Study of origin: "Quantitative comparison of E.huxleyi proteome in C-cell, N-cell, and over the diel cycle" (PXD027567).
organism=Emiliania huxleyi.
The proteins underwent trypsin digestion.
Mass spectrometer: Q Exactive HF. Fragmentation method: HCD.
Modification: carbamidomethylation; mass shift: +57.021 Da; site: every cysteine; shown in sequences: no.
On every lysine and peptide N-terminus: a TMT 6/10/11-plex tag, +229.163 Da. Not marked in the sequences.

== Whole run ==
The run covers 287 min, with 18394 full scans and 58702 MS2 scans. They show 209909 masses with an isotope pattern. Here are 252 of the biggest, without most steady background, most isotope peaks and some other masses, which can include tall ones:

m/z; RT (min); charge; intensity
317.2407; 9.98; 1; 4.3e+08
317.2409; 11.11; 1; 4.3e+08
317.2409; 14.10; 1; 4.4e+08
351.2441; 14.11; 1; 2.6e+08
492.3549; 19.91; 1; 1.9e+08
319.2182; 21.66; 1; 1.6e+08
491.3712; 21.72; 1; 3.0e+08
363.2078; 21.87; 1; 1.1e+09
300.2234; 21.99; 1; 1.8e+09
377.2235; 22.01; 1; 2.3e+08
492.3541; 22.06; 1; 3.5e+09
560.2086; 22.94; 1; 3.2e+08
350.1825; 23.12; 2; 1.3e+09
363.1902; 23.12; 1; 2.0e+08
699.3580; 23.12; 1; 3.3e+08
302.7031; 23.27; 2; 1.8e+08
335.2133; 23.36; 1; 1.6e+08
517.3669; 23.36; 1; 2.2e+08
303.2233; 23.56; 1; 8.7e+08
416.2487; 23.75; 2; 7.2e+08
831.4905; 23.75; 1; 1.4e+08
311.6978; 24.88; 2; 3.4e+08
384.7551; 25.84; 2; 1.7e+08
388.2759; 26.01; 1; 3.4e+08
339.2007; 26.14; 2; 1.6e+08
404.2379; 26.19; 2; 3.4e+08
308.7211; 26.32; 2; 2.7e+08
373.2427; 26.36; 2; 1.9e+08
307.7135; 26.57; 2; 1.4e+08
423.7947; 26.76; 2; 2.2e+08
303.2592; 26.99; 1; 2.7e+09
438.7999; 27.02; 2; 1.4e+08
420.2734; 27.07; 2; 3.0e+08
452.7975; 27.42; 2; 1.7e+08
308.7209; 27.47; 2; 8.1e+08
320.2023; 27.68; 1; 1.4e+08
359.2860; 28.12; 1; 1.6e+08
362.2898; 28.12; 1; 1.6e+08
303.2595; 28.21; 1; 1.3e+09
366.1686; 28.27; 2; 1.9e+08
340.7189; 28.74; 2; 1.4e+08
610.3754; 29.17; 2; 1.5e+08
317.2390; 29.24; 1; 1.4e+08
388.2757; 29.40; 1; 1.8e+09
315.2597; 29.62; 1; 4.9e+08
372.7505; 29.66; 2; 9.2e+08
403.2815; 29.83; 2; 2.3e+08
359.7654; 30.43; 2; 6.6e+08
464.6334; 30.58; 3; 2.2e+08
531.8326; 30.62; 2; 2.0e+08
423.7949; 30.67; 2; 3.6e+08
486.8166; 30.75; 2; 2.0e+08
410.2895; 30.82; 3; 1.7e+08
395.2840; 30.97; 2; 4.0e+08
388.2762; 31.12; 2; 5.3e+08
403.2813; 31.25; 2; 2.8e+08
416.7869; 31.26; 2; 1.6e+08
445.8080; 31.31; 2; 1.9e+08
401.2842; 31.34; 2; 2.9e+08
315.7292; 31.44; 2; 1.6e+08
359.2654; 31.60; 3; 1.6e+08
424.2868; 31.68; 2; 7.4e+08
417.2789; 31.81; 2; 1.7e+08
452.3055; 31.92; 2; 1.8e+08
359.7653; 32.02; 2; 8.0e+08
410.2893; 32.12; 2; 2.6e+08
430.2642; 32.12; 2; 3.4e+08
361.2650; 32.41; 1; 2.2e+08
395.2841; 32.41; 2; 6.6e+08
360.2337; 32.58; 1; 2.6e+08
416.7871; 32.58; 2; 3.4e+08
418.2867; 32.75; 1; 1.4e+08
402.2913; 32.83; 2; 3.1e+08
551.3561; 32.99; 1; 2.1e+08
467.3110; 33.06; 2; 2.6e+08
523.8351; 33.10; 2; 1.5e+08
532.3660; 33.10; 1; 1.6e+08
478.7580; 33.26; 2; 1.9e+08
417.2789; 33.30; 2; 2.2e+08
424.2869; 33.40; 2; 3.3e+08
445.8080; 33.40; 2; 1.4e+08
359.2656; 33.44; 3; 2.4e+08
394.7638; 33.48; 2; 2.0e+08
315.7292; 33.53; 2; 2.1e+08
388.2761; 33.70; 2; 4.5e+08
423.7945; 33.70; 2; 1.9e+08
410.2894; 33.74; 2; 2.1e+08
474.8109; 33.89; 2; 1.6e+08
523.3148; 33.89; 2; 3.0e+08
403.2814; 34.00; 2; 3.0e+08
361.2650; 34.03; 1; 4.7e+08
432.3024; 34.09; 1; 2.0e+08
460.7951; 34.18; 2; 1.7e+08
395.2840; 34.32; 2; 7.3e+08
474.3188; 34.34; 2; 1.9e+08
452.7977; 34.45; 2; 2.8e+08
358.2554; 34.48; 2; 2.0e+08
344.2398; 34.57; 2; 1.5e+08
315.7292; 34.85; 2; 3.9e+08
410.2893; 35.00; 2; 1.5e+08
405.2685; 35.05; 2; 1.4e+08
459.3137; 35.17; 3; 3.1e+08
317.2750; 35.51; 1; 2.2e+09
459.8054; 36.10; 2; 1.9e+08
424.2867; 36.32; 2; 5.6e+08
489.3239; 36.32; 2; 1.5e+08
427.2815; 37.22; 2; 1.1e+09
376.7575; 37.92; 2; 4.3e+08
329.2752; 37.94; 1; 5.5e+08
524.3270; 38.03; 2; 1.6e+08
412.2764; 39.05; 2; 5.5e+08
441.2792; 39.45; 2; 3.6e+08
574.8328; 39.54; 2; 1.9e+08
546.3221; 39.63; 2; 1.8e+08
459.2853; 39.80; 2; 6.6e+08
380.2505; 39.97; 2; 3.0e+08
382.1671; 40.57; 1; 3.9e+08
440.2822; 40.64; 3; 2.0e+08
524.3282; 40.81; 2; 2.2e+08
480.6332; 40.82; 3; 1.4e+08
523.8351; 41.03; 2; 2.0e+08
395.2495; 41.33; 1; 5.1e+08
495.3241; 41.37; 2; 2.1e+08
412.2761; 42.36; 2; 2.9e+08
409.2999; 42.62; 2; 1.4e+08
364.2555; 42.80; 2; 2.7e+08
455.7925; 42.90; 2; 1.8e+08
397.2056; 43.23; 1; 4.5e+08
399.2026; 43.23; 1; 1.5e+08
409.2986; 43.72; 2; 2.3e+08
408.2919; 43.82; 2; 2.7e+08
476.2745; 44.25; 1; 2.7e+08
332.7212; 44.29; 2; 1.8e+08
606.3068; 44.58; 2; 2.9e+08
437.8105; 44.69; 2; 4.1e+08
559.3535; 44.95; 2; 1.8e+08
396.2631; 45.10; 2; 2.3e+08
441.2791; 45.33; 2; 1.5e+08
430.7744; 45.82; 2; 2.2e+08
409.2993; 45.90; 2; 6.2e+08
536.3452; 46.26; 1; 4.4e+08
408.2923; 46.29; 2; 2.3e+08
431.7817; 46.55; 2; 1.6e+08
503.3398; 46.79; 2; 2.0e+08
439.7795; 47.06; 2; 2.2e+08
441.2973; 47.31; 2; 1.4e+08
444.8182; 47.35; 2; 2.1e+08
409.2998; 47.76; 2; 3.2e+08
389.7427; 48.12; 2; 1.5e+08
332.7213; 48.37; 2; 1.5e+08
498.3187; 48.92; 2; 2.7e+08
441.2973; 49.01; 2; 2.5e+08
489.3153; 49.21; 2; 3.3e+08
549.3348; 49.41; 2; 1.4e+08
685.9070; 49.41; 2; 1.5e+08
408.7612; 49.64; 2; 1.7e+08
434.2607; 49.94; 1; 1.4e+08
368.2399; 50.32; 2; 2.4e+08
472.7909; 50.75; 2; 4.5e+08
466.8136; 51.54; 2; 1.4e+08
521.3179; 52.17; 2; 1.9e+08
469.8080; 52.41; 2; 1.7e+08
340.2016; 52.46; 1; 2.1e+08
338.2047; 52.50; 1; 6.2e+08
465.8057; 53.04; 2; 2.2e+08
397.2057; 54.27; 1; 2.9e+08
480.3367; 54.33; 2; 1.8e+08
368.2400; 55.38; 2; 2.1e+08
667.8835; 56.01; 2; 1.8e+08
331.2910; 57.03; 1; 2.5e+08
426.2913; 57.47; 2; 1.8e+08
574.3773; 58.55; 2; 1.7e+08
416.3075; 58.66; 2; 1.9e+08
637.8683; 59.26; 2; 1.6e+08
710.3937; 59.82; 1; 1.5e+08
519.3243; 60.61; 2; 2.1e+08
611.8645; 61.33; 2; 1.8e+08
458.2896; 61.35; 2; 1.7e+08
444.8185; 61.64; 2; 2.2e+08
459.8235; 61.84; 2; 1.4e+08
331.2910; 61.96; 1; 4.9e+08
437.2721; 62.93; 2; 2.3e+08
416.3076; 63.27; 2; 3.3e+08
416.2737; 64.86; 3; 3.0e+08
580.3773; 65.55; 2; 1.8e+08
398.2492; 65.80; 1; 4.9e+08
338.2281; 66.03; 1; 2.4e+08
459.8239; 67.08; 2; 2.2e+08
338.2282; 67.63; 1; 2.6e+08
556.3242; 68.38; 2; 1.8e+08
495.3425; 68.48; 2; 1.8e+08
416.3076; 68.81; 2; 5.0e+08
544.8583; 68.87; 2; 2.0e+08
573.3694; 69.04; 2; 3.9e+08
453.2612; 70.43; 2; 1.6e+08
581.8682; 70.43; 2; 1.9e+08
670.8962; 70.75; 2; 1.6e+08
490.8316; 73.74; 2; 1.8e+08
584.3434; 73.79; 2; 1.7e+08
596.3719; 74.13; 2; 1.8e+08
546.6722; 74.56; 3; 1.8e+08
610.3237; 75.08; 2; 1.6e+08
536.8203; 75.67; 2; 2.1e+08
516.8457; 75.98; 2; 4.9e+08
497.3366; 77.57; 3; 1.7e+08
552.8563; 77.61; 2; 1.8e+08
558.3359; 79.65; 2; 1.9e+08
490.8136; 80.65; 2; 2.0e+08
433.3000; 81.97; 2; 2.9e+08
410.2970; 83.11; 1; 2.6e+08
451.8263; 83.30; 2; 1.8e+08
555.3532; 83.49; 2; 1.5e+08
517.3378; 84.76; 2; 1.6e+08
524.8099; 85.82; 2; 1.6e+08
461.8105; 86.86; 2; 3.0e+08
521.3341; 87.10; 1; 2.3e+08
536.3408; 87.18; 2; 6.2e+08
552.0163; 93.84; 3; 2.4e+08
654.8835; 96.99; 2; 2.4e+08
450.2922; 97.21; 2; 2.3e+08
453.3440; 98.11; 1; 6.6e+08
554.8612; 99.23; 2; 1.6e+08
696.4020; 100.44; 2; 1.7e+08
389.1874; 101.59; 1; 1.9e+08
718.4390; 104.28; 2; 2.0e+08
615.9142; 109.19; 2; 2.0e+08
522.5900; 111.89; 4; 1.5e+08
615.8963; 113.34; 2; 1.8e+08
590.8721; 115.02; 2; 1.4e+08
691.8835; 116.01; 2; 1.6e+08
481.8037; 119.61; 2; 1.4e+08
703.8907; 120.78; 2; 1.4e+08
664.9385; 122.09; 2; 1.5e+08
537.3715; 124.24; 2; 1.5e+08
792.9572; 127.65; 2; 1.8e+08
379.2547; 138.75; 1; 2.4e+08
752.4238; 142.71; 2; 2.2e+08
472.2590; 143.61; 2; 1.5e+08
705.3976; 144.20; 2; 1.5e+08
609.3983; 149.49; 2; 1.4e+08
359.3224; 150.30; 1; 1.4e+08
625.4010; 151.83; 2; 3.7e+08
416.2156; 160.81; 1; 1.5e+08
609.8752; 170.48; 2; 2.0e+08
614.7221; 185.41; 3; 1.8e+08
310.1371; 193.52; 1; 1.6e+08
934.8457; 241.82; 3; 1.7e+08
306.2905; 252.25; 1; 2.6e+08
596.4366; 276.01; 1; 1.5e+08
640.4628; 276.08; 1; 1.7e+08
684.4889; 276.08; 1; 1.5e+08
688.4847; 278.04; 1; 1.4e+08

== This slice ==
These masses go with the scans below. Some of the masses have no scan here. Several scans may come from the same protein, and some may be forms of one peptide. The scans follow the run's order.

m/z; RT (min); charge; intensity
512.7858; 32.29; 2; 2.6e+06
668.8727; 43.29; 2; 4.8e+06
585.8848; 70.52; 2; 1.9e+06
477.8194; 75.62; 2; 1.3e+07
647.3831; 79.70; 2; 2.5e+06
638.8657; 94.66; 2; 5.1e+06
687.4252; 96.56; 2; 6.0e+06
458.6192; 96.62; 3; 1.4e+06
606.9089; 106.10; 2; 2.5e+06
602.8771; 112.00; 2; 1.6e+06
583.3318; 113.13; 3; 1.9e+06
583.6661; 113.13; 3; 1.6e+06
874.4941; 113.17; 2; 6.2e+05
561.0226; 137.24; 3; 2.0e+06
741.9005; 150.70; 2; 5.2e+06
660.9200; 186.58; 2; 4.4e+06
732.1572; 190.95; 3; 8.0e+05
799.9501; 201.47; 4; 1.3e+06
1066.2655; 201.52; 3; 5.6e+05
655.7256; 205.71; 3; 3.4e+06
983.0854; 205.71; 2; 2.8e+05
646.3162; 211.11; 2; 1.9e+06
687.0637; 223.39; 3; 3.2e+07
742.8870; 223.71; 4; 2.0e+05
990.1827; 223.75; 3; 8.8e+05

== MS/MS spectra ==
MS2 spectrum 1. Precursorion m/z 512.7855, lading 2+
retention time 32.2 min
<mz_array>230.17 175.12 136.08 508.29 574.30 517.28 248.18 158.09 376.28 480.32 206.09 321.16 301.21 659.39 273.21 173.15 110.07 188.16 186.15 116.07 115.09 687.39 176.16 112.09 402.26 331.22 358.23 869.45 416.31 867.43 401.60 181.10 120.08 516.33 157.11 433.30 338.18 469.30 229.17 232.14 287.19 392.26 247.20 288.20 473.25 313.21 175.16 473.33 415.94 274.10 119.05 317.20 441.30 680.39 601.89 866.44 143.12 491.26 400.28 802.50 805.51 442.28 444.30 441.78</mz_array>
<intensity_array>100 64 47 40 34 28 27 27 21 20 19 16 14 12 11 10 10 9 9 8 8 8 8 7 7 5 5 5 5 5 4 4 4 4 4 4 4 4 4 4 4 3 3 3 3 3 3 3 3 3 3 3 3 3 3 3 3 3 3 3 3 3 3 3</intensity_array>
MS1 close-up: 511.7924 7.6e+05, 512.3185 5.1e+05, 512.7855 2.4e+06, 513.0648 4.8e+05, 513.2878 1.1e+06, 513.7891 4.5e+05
Proposed peptides: {"ATDGIYR": "85%", "other": "15%"}
What each peak is: 175.12 [y1], 338.18 [y2], 508.29 [y4], 301.21 [b1], 402.26 [b2], 517.28 [b3], 574.30 [b4], 687.39 [b5], 157.11 [y1-H2O], 158.09 [y1-NH3], 321.16 [y2-NH3], 491.26 [y4-NH3], 273.21 [a1], 659.39 [a5], 274.10 [internal-TDG], 112.09 [imm R-NH3], 136.08 [imm Y], 230.17 [cleaved tag]

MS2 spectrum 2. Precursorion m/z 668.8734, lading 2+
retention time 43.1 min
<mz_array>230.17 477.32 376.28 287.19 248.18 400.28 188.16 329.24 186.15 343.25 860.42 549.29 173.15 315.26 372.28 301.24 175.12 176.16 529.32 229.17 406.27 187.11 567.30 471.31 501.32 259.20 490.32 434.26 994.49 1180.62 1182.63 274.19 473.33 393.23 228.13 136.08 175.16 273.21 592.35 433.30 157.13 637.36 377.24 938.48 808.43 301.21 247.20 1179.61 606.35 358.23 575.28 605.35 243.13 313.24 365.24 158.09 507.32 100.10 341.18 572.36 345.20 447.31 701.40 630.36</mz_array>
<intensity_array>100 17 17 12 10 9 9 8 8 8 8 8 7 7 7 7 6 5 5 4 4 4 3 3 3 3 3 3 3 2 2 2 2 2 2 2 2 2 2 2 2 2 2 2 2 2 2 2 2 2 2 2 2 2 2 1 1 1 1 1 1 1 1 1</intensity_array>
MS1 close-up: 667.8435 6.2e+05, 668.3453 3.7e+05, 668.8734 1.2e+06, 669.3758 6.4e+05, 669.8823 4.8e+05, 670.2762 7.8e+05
Proposed peptides: {"LGESEDTK": "99%"}
What each peak is: 376.28 [y1], 477.32 [y2], 592.35 [y3], 808.43 [y5], 994.49 [y7], 343.25 [b1], 400.28 [b2], 529.32 [b3], 860.42 [b6], 315.26 [a1], 372.28 [a2], 501.32 [a3], 230.17 [cleaved tag]

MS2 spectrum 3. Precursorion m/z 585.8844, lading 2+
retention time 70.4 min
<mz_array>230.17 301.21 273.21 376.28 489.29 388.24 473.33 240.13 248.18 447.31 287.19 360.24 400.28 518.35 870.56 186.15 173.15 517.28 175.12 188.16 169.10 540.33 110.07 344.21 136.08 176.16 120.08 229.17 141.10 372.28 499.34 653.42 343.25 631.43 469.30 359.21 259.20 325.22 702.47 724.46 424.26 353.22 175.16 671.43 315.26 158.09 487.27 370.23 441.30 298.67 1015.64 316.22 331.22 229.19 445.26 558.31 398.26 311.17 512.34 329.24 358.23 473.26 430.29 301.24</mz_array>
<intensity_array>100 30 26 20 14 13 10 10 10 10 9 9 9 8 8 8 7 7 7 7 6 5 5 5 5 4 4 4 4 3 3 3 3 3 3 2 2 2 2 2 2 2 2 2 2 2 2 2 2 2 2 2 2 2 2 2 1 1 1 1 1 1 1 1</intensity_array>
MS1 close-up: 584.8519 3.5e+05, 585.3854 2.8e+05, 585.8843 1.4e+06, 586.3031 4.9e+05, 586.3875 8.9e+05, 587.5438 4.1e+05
Proposed peptides: {"APAALAAK": "99%"}
What each peak is: 376.28 [y1], 447.31 [y2], 518.35 [y3], 631.43 [y4], 316.22 [y4^2+], 702.47 [y5], 870.56 [y7], 301.21 [b1], 398.26 [b2], 469.30 [b3], 540.33 [b4], 653.42 [b5], 724.46 [b6], 430.29 [y2-NH3], 273.21 [a1], 441.30 [a3], 512.34 [a4], 240.13 [internal-PAA], 353.22 [internal-PAAL], 424.26 [internal-PAALA], 230.17 [cleaved tag]

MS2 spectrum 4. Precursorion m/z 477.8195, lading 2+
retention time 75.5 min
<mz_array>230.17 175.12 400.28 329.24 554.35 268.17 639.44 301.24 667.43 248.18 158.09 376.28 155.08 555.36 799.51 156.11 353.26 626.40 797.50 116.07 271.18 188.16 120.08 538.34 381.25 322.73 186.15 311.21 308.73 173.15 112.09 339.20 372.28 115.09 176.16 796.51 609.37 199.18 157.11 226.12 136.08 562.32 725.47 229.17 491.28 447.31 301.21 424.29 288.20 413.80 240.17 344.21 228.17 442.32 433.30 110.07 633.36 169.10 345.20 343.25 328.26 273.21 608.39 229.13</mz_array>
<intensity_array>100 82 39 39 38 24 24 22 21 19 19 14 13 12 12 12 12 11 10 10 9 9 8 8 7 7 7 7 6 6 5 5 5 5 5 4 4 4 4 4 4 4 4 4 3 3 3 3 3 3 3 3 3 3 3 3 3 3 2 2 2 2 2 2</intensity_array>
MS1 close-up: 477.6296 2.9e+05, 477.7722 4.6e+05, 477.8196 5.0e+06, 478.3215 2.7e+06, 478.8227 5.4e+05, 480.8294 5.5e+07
Proposed peptides: {"VAPGLIR": "95%"}
What each peak is: 175.12 [y1], 288.20 [y2], 555.36 [y5], 626.40 [y6], 329.24 [b1], 400.28 [b2], 554.35 [b4], 667.43 [b5], 157.11 [y1-H2O], 158.09 [y1-NH3], 271.18 [y2-NH3], 538.34 [y5-NH3], 609.37 [y6-NH3], 301.24 [a1], 372.28 [a2], 639.44 [a5], 155.08 [internal-PG], 169.10 [internal-AP], 226.12 [internal-APG], 268.17 [internal-PGL], 339.20 [internal-APGL], 381.25 [internal-PGLI], 112.09 [imm R-NH3], 230.17 [cleaved tag]

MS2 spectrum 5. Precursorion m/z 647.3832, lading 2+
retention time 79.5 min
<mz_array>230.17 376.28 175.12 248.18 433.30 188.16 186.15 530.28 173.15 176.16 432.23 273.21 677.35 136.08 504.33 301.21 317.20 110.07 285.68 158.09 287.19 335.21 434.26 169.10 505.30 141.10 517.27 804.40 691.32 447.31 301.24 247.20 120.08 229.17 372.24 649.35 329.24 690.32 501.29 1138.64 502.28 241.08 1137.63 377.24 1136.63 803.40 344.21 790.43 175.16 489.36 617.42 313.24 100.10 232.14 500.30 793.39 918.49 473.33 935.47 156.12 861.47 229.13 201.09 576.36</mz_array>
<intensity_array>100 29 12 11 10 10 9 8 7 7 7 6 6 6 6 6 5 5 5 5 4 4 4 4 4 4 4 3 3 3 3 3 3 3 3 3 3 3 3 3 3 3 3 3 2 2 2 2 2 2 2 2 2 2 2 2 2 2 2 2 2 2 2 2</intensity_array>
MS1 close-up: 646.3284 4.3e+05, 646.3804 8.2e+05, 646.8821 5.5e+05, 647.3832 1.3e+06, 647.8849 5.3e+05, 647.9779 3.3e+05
Proposed peptides: {"FGAVNAEK": "35%", "other": "65%"}
What each peak is: 376.28 [y1], 576.36 [y3], 377.24 [b1], 434.26 [b2], 505.30 [b3], 918.49 [b7], 120.08 [imm F], 230.17 [cleaved tag]

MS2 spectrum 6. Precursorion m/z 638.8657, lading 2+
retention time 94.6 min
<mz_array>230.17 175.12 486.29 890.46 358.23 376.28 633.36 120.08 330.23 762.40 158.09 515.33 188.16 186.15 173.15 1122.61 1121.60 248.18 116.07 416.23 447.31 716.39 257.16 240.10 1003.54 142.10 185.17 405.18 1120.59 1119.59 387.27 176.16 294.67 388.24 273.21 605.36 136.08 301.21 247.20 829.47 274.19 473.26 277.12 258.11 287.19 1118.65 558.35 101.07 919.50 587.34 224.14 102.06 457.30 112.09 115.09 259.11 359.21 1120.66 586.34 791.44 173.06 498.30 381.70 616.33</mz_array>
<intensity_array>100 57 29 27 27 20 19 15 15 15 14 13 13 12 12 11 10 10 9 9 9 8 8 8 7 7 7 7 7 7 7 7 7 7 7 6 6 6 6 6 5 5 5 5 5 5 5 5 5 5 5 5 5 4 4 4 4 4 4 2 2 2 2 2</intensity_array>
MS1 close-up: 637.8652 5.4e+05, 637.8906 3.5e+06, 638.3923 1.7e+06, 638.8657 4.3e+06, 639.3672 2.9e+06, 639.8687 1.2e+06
Proposed peptides: {"QQFEQLVR": "99%"}
What each peak is: 175.12 [y1], 274.19 [y2], 387.27 [y3], 515.33 [y4], 791.44 [y6], 919.50 [y7], 358.23 [b1], 486.29 [b2], 633.36 [b3], 762.40 [b4], 890.46 [b5], 1003.54 [b6], 158.09 [y1-NH3], 257.16 [y2-NH3], 498.30 [y4-NH3], 616.33 [b3-NH3], 330.23 [a1], 605.36 [a3], 240.10 [internal-EQ-H2O], 258.11 [internal-EQ], 259.11 [internal-FE-H2O], 277.12 [internal-FE], 405.18 [internal-QFE], 101.07 [imm Q], 102.06 [imm E], 112.09 [imm R-NH3], 120.08 [imm F], 230.17 [cleaved tag]

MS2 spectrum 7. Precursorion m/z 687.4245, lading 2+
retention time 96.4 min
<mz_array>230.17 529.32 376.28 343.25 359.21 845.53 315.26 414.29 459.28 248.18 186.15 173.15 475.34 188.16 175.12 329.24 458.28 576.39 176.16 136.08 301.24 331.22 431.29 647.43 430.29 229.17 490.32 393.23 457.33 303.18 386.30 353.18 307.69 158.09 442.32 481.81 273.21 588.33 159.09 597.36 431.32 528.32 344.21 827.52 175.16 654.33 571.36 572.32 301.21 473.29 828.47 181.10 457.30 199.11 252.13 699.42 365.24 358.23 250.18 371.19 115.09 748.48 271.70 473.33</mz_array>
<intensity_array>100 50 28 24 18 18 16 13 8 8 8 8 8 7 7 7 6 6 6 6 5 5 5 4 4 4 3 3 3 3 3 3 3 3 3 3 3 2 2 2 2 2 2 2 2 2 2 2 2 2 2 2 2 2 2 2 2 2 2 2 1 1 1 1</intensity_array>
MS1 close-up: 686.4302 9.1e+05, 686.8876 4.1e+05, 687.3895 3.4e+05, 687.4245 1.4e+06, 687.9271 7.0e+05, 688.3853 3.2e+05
Proposed peptides: {"LADPTATVK": "99%"}
What each peak is: 376.28 [y1], 475.34 [y2], 576.39 [y3], 647.43 [y4], 748.48 [y5], 845.53 [y6], 343.25 [b1], 414.29 [b2], 529.32 [b3], 457.33 [y2-H2O], 827.52 [y6-H2O], 315.26 [a1], 386.30 [a2], 371.19 [internal-PTAT], 230.17 [cleaved tag]
Another precursor seems to contribute: VIEQEIEGAR (2+, m/z 686.89): 175.12 [y1], 303.18 [y3], 442.32 [b2], 571.36 [b3], 699.42 [b4], 828.47 [b5]

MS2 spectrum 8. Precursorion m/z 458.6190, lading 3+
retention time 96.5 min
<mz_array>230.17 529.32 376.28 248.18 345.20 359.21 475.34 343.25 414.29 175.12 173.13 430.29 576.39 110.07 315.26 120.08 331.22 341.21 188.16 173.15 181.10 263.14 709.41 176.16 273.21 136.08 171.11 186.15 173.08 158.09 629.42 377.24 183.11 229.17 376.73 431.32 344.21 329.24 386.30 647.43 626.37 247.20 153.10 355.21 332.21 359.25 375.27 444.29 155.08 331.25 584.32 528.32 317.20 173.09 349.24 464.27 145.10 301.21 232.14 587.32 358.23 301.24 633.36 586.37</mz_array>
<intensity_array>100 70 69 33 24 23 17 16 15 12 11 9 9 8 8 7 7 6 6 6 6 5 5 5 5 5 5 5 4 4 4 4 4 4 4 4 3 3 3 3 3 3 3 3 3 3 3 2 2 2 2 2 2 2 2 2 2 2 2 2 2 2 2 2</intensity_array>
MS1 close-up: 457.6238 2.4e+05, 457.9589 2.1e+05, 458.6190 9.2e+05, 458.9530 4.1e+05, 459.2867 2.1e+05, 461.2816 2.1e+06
Same neutral mass as scan 7, in a different charge state and at about the same time. Recurring here: that scan's b1, b2, b3, y1, y2, y3 and y4.
Proposed peptides: {"LADPTATVK": "99%"}
What each peak is: 376.28 [y1], 475.34 [y2], 576.39 [y3], 647.43 [y4], 343.25 [b1], 414.29 [b2], 529.32 [b3], 626.37 [b4], 359.25 [y1-NH3], 629.42 [y4-H2O], 709.41 [b5-H2O], 315.26 [a1], 386.30 [a2], 230.17 [cleaved tag]

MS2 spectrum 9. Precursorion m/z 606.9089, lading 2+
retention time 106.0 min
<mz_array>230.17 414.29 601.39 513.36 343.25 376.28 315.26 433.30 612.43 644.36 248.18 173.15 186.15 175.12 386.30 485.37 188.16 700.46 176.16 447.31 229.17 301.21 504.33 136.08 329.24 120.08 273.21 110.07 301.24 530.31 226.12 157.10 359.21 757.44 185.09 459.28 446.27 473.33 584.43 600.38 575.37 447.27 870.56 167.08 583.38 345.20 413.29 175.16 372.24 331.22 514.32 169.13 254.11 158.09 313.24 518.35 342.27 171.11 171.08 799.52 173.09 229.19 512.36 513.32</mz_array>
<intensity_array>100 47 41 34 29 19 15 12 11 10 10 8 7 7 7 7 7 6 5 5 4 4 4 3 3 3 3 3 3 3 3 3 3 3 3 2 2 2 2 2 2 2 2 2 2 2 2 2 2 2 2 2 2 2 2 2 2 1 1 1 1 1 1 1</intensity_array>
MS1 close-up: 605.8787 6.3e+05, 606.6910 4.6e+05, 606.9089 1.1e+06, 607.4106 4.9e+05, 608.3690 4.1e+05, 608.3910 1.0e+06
Proposed peptides: {"LAVVPAGK": "99%"}
What each peak is: 376.28 [y1], 433.30 [y2], 504.33 [y3], 601.39 [y4], 700.46 [y5], 799.52 [y6], 870.56 [y7], 343.25 [b1], 414.29 [b2], 513.36 [b3], 612.43 [b4], 583.38 [y4-H2O], 315.26 [a1], 386.30 [a2], 485.37 [a3], 584.43 [a4], 171.11 [internal-AV], 226.12 [internal-PAG], 230.17 [cleaved tag]

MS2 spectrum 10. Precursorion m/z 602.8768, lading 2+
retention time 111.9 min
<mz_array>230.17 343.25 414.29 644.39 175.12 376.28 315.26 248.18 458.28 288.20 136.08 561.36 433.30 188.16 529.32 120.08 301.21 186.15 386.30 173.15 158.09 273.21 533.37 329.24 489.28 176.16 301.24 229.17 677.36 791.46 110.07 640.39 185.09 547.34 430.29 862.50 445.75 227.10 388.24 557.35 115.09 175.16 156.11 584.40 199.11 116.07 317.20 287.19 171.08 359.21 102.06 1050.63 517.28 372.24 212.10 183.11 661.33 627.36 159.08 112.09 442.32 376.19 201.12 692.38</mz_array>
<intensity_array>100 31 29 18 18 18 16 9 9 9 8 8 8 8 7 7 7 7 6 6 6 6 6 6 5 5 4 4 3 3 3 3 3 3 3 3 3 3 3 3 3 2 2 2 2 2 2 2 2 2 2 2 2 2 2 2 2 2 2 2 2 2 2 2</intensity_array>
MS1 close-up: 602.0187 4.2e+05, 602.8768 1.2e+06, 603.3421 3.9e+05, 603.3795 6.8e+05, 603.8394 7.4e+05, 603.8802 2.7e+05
Proposed peptides: {"LAFPNGK": "95%"}
What each peak is: 376.28 [y1], 433.30 [y2], 547.34 [y3], 644.39 [y4], 791.46 [y5], 862.50 [y6], 343.25 [b1], 414.29 [b2], 561.36 [b3], 627.36 [y4-NH3], 315.26 [a1], 386.30 [a2], 533.37 [a3], 120.08 [imm F], 230.17 [cleaved tag]

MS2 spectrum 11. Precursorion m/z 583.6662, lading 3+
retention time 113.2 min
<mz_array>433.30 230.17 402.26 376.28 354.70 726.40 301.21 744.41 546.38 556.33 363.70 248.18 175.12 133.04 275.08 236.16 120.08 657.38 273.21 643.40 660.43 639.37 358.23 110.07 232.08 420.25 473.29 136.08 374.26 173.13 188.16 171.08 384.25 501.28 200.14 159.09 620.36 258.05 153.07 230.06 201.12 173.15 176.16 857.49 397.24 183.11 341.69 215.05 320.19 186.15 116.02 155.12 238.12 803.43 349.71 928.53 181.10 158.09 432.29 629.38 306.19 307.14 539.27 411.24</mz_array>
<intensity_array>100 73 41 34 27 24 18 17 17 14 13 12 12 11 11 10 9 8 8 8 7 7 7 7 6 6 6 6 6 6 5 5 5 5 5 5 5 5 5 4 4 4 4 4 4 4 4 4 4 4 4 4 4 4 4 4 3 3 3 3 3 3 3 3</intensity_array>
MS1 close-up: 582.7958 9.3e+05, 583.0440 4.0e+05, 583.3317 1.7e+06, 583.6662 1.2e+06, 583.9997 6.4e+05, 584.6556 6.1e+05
Proposed peptides: {"ATPGTSLACNLGK at M+1": "99%"}
What each peak is: 376.28 [y1], 433.30 [y2], 546.38 [y3], 660.43 [y4], 301.21 [b1], 402.26 [b2], 556.33 [b4], 657.38 [b5], 744.41 [b6], 857.49 [b7], 928.53 [b8], 643.40 [y4-NH3], 803.43 [y5-NH3], 384.25 [b2-H2O], 639.37 [b5-H2O], 726.40 [b6-H2O], 273.21 [a1], 374.26 [a2], 629.38 [a5], 173.13 [internal-SL-CO], 183.11 [internal-SL-H2O], 201.12 [internal-SL], 232.08 [internal-AC], 275.08 [internal-CN], 133.04 [imm C(cam)], 230.17 [cleaved tag]

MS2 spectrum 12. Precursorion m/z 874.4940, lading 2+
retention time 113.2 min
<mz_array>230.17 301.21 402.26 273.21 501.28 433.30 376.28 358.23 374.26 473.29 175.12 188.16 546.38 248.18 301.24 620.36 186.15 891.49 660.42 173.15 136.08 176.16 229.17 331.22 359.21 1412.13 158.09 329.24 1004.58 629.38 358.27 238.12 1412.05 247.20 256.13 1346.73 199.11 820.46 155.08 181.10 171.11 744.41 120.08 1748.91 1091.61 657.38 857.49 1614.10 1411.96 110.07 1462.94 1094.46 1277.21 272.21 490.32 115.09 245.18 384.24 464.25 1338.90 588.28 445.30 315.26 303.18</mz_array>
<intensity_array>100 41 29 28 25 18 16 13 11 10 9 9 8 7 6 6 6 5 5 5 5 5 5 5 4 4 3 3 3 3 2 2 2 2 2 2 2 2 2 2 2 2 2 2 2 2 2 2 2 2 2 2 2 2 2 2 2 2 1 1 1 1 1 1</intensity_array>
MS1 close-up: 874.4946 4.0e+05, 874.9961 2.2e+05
Proposed peptides: {"ATPGTSLACNLGK": "99%"}
What each peak is: 376.28 [y1], 433.30 [y2], 546.38 [y3], 660.42 [y4], 820.46 [y5], 891.49 [y6], 1004.58 [y7], 1091.61 [y8], 1346.73 [y11], 301.21 [b1], 402.26 [b2], 657.38 [b5], 744.41 [b6], 857.49 [b7], 358.27 [y1-H2O], 384.24 [b2-H2O], 273.21 [a1], 374.26 [a2], 629.38 [a5], 238.12 [internal-TPG-H2O], 256.13 [internal-TPG], 230.17 [cleaved tag]

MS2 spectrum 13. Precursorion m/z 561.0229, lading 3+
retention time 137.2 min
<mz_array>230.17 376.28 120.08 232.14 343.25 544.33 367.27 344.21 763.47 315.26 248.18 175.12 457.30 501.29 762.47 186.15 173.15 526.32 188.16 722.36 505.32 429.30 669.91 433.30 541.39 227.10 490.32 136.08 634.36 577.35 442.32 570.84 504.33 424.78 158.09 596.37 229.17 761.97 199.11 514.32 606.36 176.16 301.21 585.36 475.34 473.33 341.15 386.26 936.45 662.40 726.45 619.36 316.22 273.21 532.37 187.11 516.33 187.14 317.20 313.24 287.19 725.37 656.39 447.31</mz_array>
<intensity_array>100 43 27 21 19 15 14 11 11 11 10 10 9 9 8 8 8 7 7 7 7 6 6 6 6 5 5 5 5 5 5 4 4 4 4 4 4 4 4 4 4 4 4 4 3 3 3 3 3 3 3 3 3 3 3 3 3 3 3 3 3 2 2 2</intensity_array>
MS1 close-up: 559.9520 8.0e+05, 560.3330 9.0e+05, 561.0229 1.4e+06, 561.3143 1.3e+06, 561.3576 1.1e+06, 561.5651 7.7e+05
Proposed peptides: {"LFSLKEEK": "99%"}
What each peak is: 376.28 [y1], 505.32 [y2], 634.36 [y3], 596.37 [y6^2+], 669.91 [y7^2+], 343.25 [b1], 490.32 [b2], 577.35 [b3], 315.26 [a1], 120.08 [imm F], 230.17 [cleaved tag]

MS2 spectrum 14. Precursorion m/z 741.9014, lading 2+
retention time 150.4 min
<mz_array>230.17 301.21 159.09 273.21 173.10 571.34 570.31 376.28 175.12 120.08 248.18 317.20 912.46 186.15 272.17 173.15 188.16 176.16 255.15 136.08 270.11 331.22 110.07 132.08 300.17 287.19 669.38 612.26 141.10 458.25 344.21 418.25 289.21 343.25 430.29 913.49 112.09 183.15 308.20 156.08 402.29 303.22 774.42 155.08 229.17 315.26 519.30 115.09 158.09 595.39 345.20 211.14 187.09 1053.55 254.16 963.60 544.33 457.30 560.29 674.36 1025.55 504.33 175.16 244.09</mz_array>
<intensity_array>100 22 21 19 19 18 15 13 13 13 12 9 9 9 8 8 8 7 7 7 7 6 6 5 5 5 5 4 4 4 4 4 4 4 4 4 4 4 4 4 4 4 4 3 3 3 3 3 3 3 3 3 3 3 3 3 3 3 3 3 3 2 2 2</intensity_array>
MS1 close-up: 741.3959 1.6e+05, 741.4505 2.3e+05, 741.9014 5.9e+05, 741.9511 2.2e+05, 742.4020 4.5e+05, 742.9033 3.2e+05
Proposed peptides: unknown

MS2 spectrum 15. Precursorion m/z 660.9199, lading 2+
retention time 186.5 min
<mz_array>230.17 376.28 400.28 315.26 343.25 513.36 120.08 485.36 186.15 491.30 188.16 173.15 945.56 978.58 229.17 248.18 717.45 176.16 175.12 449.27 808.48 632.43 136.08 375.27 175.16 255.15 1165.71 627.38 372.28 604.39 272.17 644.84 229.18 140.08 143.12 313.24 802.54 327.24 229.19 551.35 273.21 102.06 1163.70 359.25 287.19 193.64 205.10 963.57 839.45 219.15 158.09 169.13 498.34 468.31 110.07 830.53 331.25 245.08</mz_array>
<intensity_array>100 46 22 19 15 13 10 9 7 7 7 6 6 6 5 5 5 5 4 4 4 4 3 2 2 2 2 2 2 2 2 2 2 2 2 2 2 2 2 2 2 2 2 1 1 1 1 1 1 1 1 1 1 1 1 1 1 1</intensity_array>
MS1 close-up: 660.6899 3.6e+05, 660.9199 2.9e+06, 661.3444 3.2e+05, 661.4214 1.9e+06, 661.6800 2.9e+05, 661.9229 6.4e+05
Proposed peptides: {"IGLFGIDK": "98%"}
What each peak is: 376.28 [y1], 491.30 [y2], 604.39 [y3], 808.48 [y5], 978.58 [y7], 343.25 [b1], 400.28 [b2], 513.36 [b3], 717.45 [b5], 830.53 [b6], 945.56 [b7], 359.25 [y1-NH3], 315.26 [a1], 372.28 [a2], 485.36 [a3], 802.54 [a6], 205.10 [internal-FG], 120.08 [imm F], 230.17 [cleaved tag]

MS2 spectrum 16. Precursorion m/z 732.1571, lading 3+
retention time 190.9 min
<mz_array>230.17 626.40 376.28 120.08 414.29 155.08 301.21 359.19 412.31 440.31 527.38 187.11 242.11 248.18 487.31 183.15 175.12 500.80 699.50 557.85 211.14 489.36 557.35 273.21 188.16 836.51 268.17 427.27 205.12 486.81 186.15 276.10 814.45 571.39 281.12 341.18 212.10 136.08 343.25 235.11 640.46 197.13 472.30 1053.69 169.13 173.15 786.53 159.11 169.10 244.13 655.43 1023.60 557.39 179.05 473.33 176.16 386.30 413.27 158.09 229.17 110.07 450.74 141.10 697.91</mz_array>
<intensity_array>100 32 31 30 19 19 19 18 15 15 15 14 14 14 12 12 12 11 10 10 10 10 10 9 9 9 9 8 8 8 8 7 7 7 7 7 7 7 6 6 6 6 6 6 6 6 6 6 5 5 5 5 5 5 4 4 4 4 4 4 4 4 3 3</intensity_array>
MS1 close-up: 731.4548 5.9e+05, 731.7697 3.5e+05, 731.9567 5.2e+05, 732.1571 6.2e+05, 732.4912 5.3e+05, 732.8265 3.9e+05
Proposed peptides: {"ALLLGSKPAVSPLLK": "99%"}
What each peak is: 376.28 [y1], 489.36 [y2], 699.50 [y4], 786.53 [y5], 1053.69 [y8], 301.21 [b1], 414.29 [b2], 527.38 [b3], 640.46 [b4], 571.39 [b7^2+], 655.43 [b9^2+], 273.21 [a1], 386.30 [a2], 268.17 [internal-PAV], 230.17 [cleaved tag]

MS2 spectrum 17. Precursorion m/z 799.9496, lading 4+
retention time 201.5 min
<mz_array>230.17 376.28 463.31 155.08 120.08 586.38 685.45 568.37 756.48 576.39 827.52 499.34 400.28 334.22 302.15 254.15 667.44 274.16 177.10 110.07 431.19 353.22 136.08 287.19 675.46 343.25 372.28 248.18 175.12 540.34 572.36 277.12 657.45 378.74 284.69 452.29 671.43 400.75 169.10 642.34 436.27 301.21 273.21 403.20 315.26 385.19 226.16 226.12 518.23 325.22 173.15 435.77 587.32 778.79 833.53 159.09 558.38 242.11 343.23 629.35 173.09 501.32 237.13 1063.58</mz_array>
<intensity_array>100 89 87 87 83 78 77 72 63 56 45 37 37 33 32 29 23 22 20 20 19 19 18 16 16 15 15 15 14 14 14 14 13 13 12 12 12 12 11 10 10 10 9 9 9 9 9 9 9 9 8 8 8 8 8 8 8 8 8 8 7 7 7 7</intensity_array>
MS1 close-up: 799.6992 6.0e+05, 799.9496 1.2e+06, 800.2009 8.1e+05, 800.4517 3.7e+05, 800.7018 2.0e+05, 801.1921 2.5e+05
Proposed peptides: {"GLVSVAAPGFESPGVVVVHTDDSAVLSK at M+1": "90%"}
What each peak is: 376.28 [y1], 463.31 [y2], 576.39 [y3], 675.46 [y4], 833.53 [y6], 1063.58 [y8], 287.19 [b1], 400.28 [b2], 499.34 [b3], 586.38 [b4], 685.45 [b5], 756.48 [b6], 827.52 [b7], 558.38 [y3-H2O], 657.45 [y4-H2O], 642.34 [y10-H2O^2+], 568.37 [b4-H2O], 667.44 [b5-H2O], 372.28 [a2], 155.08 [internal-PG], 169.10 [internal-AP], 226.12 [internal-APG], 237.13 [internal-VH], 242.11 [internal-SPG], 254.15 [internal-PGV], 277.12 [internal-FE], 302.15 [internal-PGF], 353.22 [internal-PGVV], 431.19 [internal-PGFE], 452.29 [internal-PGVVV], 518.23 [internal-PGFES], 110.07 [imm H], 120.08 [imm F], 230.17 [cleaved tag]

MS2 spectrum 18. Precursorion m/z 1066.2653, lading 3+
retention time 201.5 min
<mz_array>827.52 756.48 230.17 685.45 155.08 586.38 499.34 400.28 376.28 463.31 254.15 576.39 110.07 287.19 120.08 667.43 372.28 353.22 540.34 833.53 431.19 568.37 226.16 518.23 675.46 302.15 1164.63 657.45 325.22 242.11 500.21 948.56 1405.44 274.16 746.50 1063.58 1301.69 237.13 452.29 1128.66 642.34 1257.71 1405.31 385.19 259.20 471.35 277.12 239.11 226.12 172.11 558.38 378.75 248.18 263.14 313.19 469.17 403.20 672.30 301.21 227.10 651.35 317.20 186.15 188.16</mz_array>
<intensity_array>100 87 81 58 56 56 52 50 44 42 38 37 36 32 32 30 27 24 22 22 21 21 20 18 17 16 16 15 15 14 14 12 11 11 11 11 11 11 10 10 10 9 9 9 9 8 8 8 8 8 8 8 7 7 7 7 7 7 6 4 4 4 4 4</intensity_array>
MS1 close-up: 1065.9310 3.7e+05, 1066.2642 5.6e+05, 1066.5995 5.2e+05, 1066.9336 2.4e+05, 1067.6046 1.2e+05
Proposed peptides: {"GLVSVAAPGFESPGVVVVHTDDSAVLSK at M+1": "99%"}
What each peak is: 376.28 [y1], 463.31 [y2], 576.39 [y3], 675.46 [y4], 746.50 [y5], 833.53 [y6], 948.56 [y7], 1063.58 [y8], 1164.63 [y9], 1301.69 [y10], 651.35 [y10^2+], 287.19 [b1], 400.28 [b2], 499.34 [b3], 586.38 [b4], 685.45 [b5], 756.48 [b6], 827.52 [b7], 1128.66 [b10], 1257.71 [b11], 558.38 [y3-H2O], 657.45 [y4-H2O], 642.34 [y10-H2O^2+], 568.37 [b4-H2O], 667.43 [b5-H2O], 259.20 [a1], 372.28 [a2], 471.35 [a3], 155.08 [internal-PG], 226.12 [internal-APG], 237.13 [internal-VH], 239.11 [internal-HT], 242.11 [internal-SPG], 254.15 [internal-PGV], 277.12 [internal-FE], 302.15 [internal-PGF], 353.22 [internal-PGVV], 431.19 [internal-PGFE], 452.29 [internal-PGVVV], 469.17 [internal-HTDD], 518.23 [internal-PGFES], 110.07 [imm H], 120.08 [imm F], 230.17 [cleaved tag]

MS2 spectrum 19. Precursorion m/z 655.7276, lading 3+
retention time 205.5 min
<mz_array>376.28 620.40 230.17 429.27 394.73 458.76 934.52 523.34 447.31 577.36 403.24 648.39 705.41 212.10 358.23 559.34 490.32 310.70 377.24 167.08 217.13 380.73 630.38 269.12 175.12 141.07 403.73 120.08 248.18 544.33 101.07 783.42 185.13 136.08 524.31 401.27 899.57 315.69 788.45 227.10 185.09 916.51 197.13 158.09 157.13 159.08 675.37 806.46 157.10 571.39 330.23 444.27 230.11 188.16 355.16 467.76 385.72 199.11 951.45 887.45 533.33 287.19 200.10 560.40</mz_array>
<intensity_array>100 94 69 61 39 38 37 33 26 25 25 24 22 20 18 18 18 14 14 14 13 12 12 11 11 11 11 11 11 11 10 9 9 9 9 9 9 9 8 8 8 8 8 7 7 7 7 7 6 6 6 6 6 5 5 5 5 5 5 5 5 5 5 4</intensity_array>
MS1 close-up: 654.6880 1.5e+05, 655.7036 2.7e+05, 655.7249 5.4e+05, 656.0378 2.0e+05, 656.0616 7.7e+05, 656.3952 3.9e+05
Proposed peptides: {"FLSAGTQIAAGVPFK": "99%"}
What each peak is: 376.28 [y1], 523.34 [y2], 620.40 [y3], 310.70 [y3^2+], 377.24 [b1], 490.32 [b2], 577.36 [b3], 648.39 [b4], 705.41 [b5], 806.46 [b6], 934.52 [b7], 559.34 [b3-H2O], 630.38 [b4-H2O], 788.45 [b6-H2O], 916.51 [b7-H2O], 141.07 [internal-SA-H2O], 157.10 [internal-GV], 157.13 [internal-IA-CO], 159.08 [internal-SA], 185.13 [internal-IA], 197.13 [internal-VP], 200.10 [internal-AAG], 212.10 [internal-TQ-H2O], 230.11 [internal-TQ], 101.07 [imm Q], 120.08 [imm F], 230.17 [cleaved tag]
Another precursor seems to contribute: TVNMM(ox)ELINNIAK (3+, m/z 655.70): 447.31 [y2], 544.33 [b3], 560.40 [y3], 675.37 [b4], 951.45 [b6]

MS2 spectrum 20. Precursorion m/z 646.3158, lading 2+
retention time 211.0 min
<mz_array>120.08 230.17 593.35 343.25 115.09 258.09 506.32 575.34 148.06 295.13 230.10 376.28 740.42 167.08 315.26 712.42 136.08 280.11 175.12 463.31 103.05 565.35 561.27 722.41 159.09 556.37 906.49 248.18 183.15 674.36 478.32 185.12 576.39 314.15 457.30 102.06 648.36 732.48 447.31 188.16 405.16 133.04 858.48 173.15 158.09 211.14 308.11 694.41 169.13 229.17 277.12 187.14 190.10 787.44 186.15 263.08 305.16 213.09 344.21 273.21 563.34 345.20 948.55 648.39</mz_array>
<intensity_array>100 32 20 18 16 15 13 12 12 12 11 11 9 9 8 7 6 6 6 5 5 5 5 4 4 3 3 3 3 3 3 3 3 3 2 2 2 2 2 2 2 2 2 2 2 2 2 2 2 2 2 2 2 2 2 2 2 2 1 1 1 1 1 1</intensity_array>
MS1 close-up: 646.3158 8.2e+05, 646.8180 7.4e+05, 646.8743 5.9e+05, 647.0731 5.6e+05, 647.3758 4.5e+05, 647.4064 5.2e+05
Proposed peptides: {"LYSFPCFE": "99%"}
What each peak is: 148.06 [y1], 295.13 [y2], 343.25 [b1], 506.32 [b2], 593.35 [b3], 740.42 [b4], 277.12 [y2-H2O], 575.34 [b3-H2O], 722.41 [b4-H2O], 315.26 [a1], 478.32 [a2], 565.35 [a3], 712.42 [a4], 230.10 [internal-PC-CO], 258.09 [internal-PC], 280.11 [internal-CF-CO], 308.11 [internal-CF], 405.16 [internal-FPC], 102.06 [imm E], 120.08 [imm F], 133.04 [imm C(cam)], 136.08 [imm Y], 230.17 [cleaved tag]

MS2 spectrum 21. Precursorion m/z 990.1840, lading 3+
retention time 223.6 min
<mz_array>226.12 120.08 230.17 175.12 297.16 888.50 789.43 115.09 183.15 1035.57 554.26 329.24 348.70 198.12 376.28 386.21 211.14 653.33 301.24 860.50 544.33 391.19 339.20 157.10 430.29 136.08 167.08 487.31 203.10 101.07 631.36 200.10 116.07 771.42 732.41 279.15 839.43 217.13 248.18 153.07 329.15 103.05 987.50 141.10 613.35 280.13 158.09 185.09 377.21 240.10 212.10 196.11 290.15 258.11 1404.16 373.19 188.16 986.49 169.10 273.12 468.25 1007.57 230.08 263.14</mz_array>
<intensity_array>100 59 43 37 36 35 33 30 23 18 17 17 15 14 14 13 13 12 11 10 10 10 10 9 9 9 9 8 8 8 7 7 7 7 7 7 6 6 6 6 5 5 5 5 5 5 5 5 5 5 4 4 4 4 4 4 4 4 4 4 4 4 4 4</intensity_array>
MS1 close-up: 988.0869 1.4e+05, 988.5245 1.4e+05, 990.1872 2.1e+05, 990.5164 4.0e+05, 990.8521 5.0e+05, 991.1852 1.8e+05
Proposed peptides: {"VTGGSTGVFPQAPSPLQEFSVVYTDR": "99%"}
What each peak is: 175.12 [y1], 290.15 [y2], 391.19 [y3], 554.26 [y4], 653.33 [y5], 839.43 [y7], 986.49 [y8], 329.24 [b1], 430.29 [b2], 487.31 [b3], 544.33 [b4], 631.36 [b5], 732.41 [b6], 789.43 [b7], 888.50 [b8], 1035.57 [b9], 158.09 [y1-NH3], 273.12 [y2-NH3], 373.19 [y3-H2O], 613.35 [b5-H2O], 771.42 [b7-H2O], 301.24 [a1], 860.50 [a8], 1007.57 [a9], 141.10 [internal-AP-CO], 157.10 [internal-GV], 167.08 [internal-PS-H2O], 169.10 [internal-AP], 183.15 [internal-PL-CO], 185.09 [internal-PS], 198.12 [internal-PQ-CO], 200.10 [internal-QA], 211.14 [internal-PL], 226.12 [internal-PQ], 240.10 [internal-QE-H2O], 258.11 [internal-QE], 263.14 [internal-VY], 297.16 [internal-PQA], 339.20 [internal-PLQ], 468.25 [internal-PLQE], 101.07 [imm Q], 120.08 [imm F], 136.08 [imm Y], 230.17 [cleaved tag], 987.50 [y8 M+1]

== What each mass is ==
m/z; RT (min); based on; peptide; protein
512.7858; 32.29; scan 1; ATDGIYR; UBC core domain-containing protein (A0A7S3TSV3)
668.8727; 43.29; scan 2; LGESEDTK; Aminotransferase class V domain-containing protein (R1DBB0)
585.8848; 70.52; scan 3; APAALAAK; Thioredoxin domain-containing protein (A0A7S3X2Q3)
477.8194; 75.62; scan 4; VAPGLIR; UBC core domain-containing protein (A0A7S3TSV3)
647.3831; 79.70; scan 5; FGAVNAEK (only a guess); Thioredoxin domain-containing protein (A0A7S3X2Q3), if the peptide is right
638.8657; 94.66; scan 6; QQFEQLVR; UBC core domain-containing protein (A0A7S3TSV3)
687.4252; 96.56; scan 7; LADPTATVK; Aminotransferase class V domain-containing protein (R1DBB0)
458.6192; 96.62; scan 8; LADPTATVK; Aminotransferase class V domain-containing protein (R1DBB0)
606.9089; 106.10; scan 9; LAVVPAGK; Thioredoxin domain-containing protein (A0A7S3X2Q3)
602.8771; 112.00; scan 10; LAFPNGK; UBC core domain-containing protein (A0A7S3TSV3)
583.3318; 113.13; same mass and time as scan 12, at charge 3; ATPGTSLACNLGK; Aminotransferase class V domain-containing protein (R1DBB0)
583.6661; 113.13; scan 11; ATPGTSLACNLGK at M+1; Aminotransferase class V domain-containing protein (R1DBB0)
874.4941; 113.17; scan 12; ATPGTSLACNLGK; Aminotransferase class V domain-containing protein (R1DBB0)
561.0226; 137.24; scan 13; LFSLKEEK; UBC core domain-containing protein (A0A7S3TSV3)
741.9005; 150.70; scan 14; no label; -
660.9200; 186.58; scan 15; IGLFGIDK; Aminotransferase class V domain-containing protein (R1DBB0)
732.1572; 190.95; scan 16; ALLLGSKPAVSPLLK; Thioredoxin domain-containing protein (A0A7S3X2Q3)
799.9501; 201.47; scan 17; GLVSVAAPGFESPGVVVVHTDDSAVLSK at M+1; Aminotransferase class V domain-containing protein (R1DBB0)
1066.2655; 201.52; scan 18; GLVSVAAPGFESPGVVVVHTDDSAVLSK at M+1; Aminotransferase class V domain-containing protein (R1DBB0)
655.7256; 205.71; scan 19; FLSAGTQIAAGVPFK; Aminotransferase class V domain-containing protein (R1DBB0)
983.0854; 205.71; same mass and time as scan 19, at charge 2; FLSAGTQIAAGVPFK; Aminotransferase class V domain-containing protein (R1DBB0)
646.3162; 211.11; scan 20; LYSFPCFE; UBC core domain-containing protein (A0A7S3TSV3)
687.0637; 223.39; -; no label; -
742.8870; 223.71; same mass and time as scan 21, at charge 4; VTGGSTGVFPQAPSPLQEFSVVYTDR; Aminotransferase class V domain-containing protein (R1DBB0)
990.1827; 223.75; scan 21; VTGGSTGVFPQAPSPLQEFSVVYTDR; Aminotransferase class V domain-containing protein (R1DBB0)

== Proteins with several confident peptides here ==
- Scans 1, 4, 6, 10, 13 and 20: 6 peptides of UBC core domain-containing protein (EHUX00137_LOCUS43656, A0A7S3TSV3). These scans cover residues 32-39, 52-58, 74-80, 92-98, 184-191 and 205-212 of its 212 residues.
- Scans 2, 7, 8, 11, 12, 15, 17, 18, 19 and 21: 7 peptides of Aminotransferase class V domain-containing protein (EMIHUDRAFT_465919, R1DBB0). These scans cover residues 34-59, 257-269, 359-409 and 413-429 of its 451 residues.
- Scans 3, 9 and 16: 3 peptides of Thioredoxin domain-containing protein (EHUX00137_LOCUS43111, A0A7S3X2Q3). These scans cover residues 174-188, 223-230 and 320-327 of its 365 residues. Scan 5 may belong here too.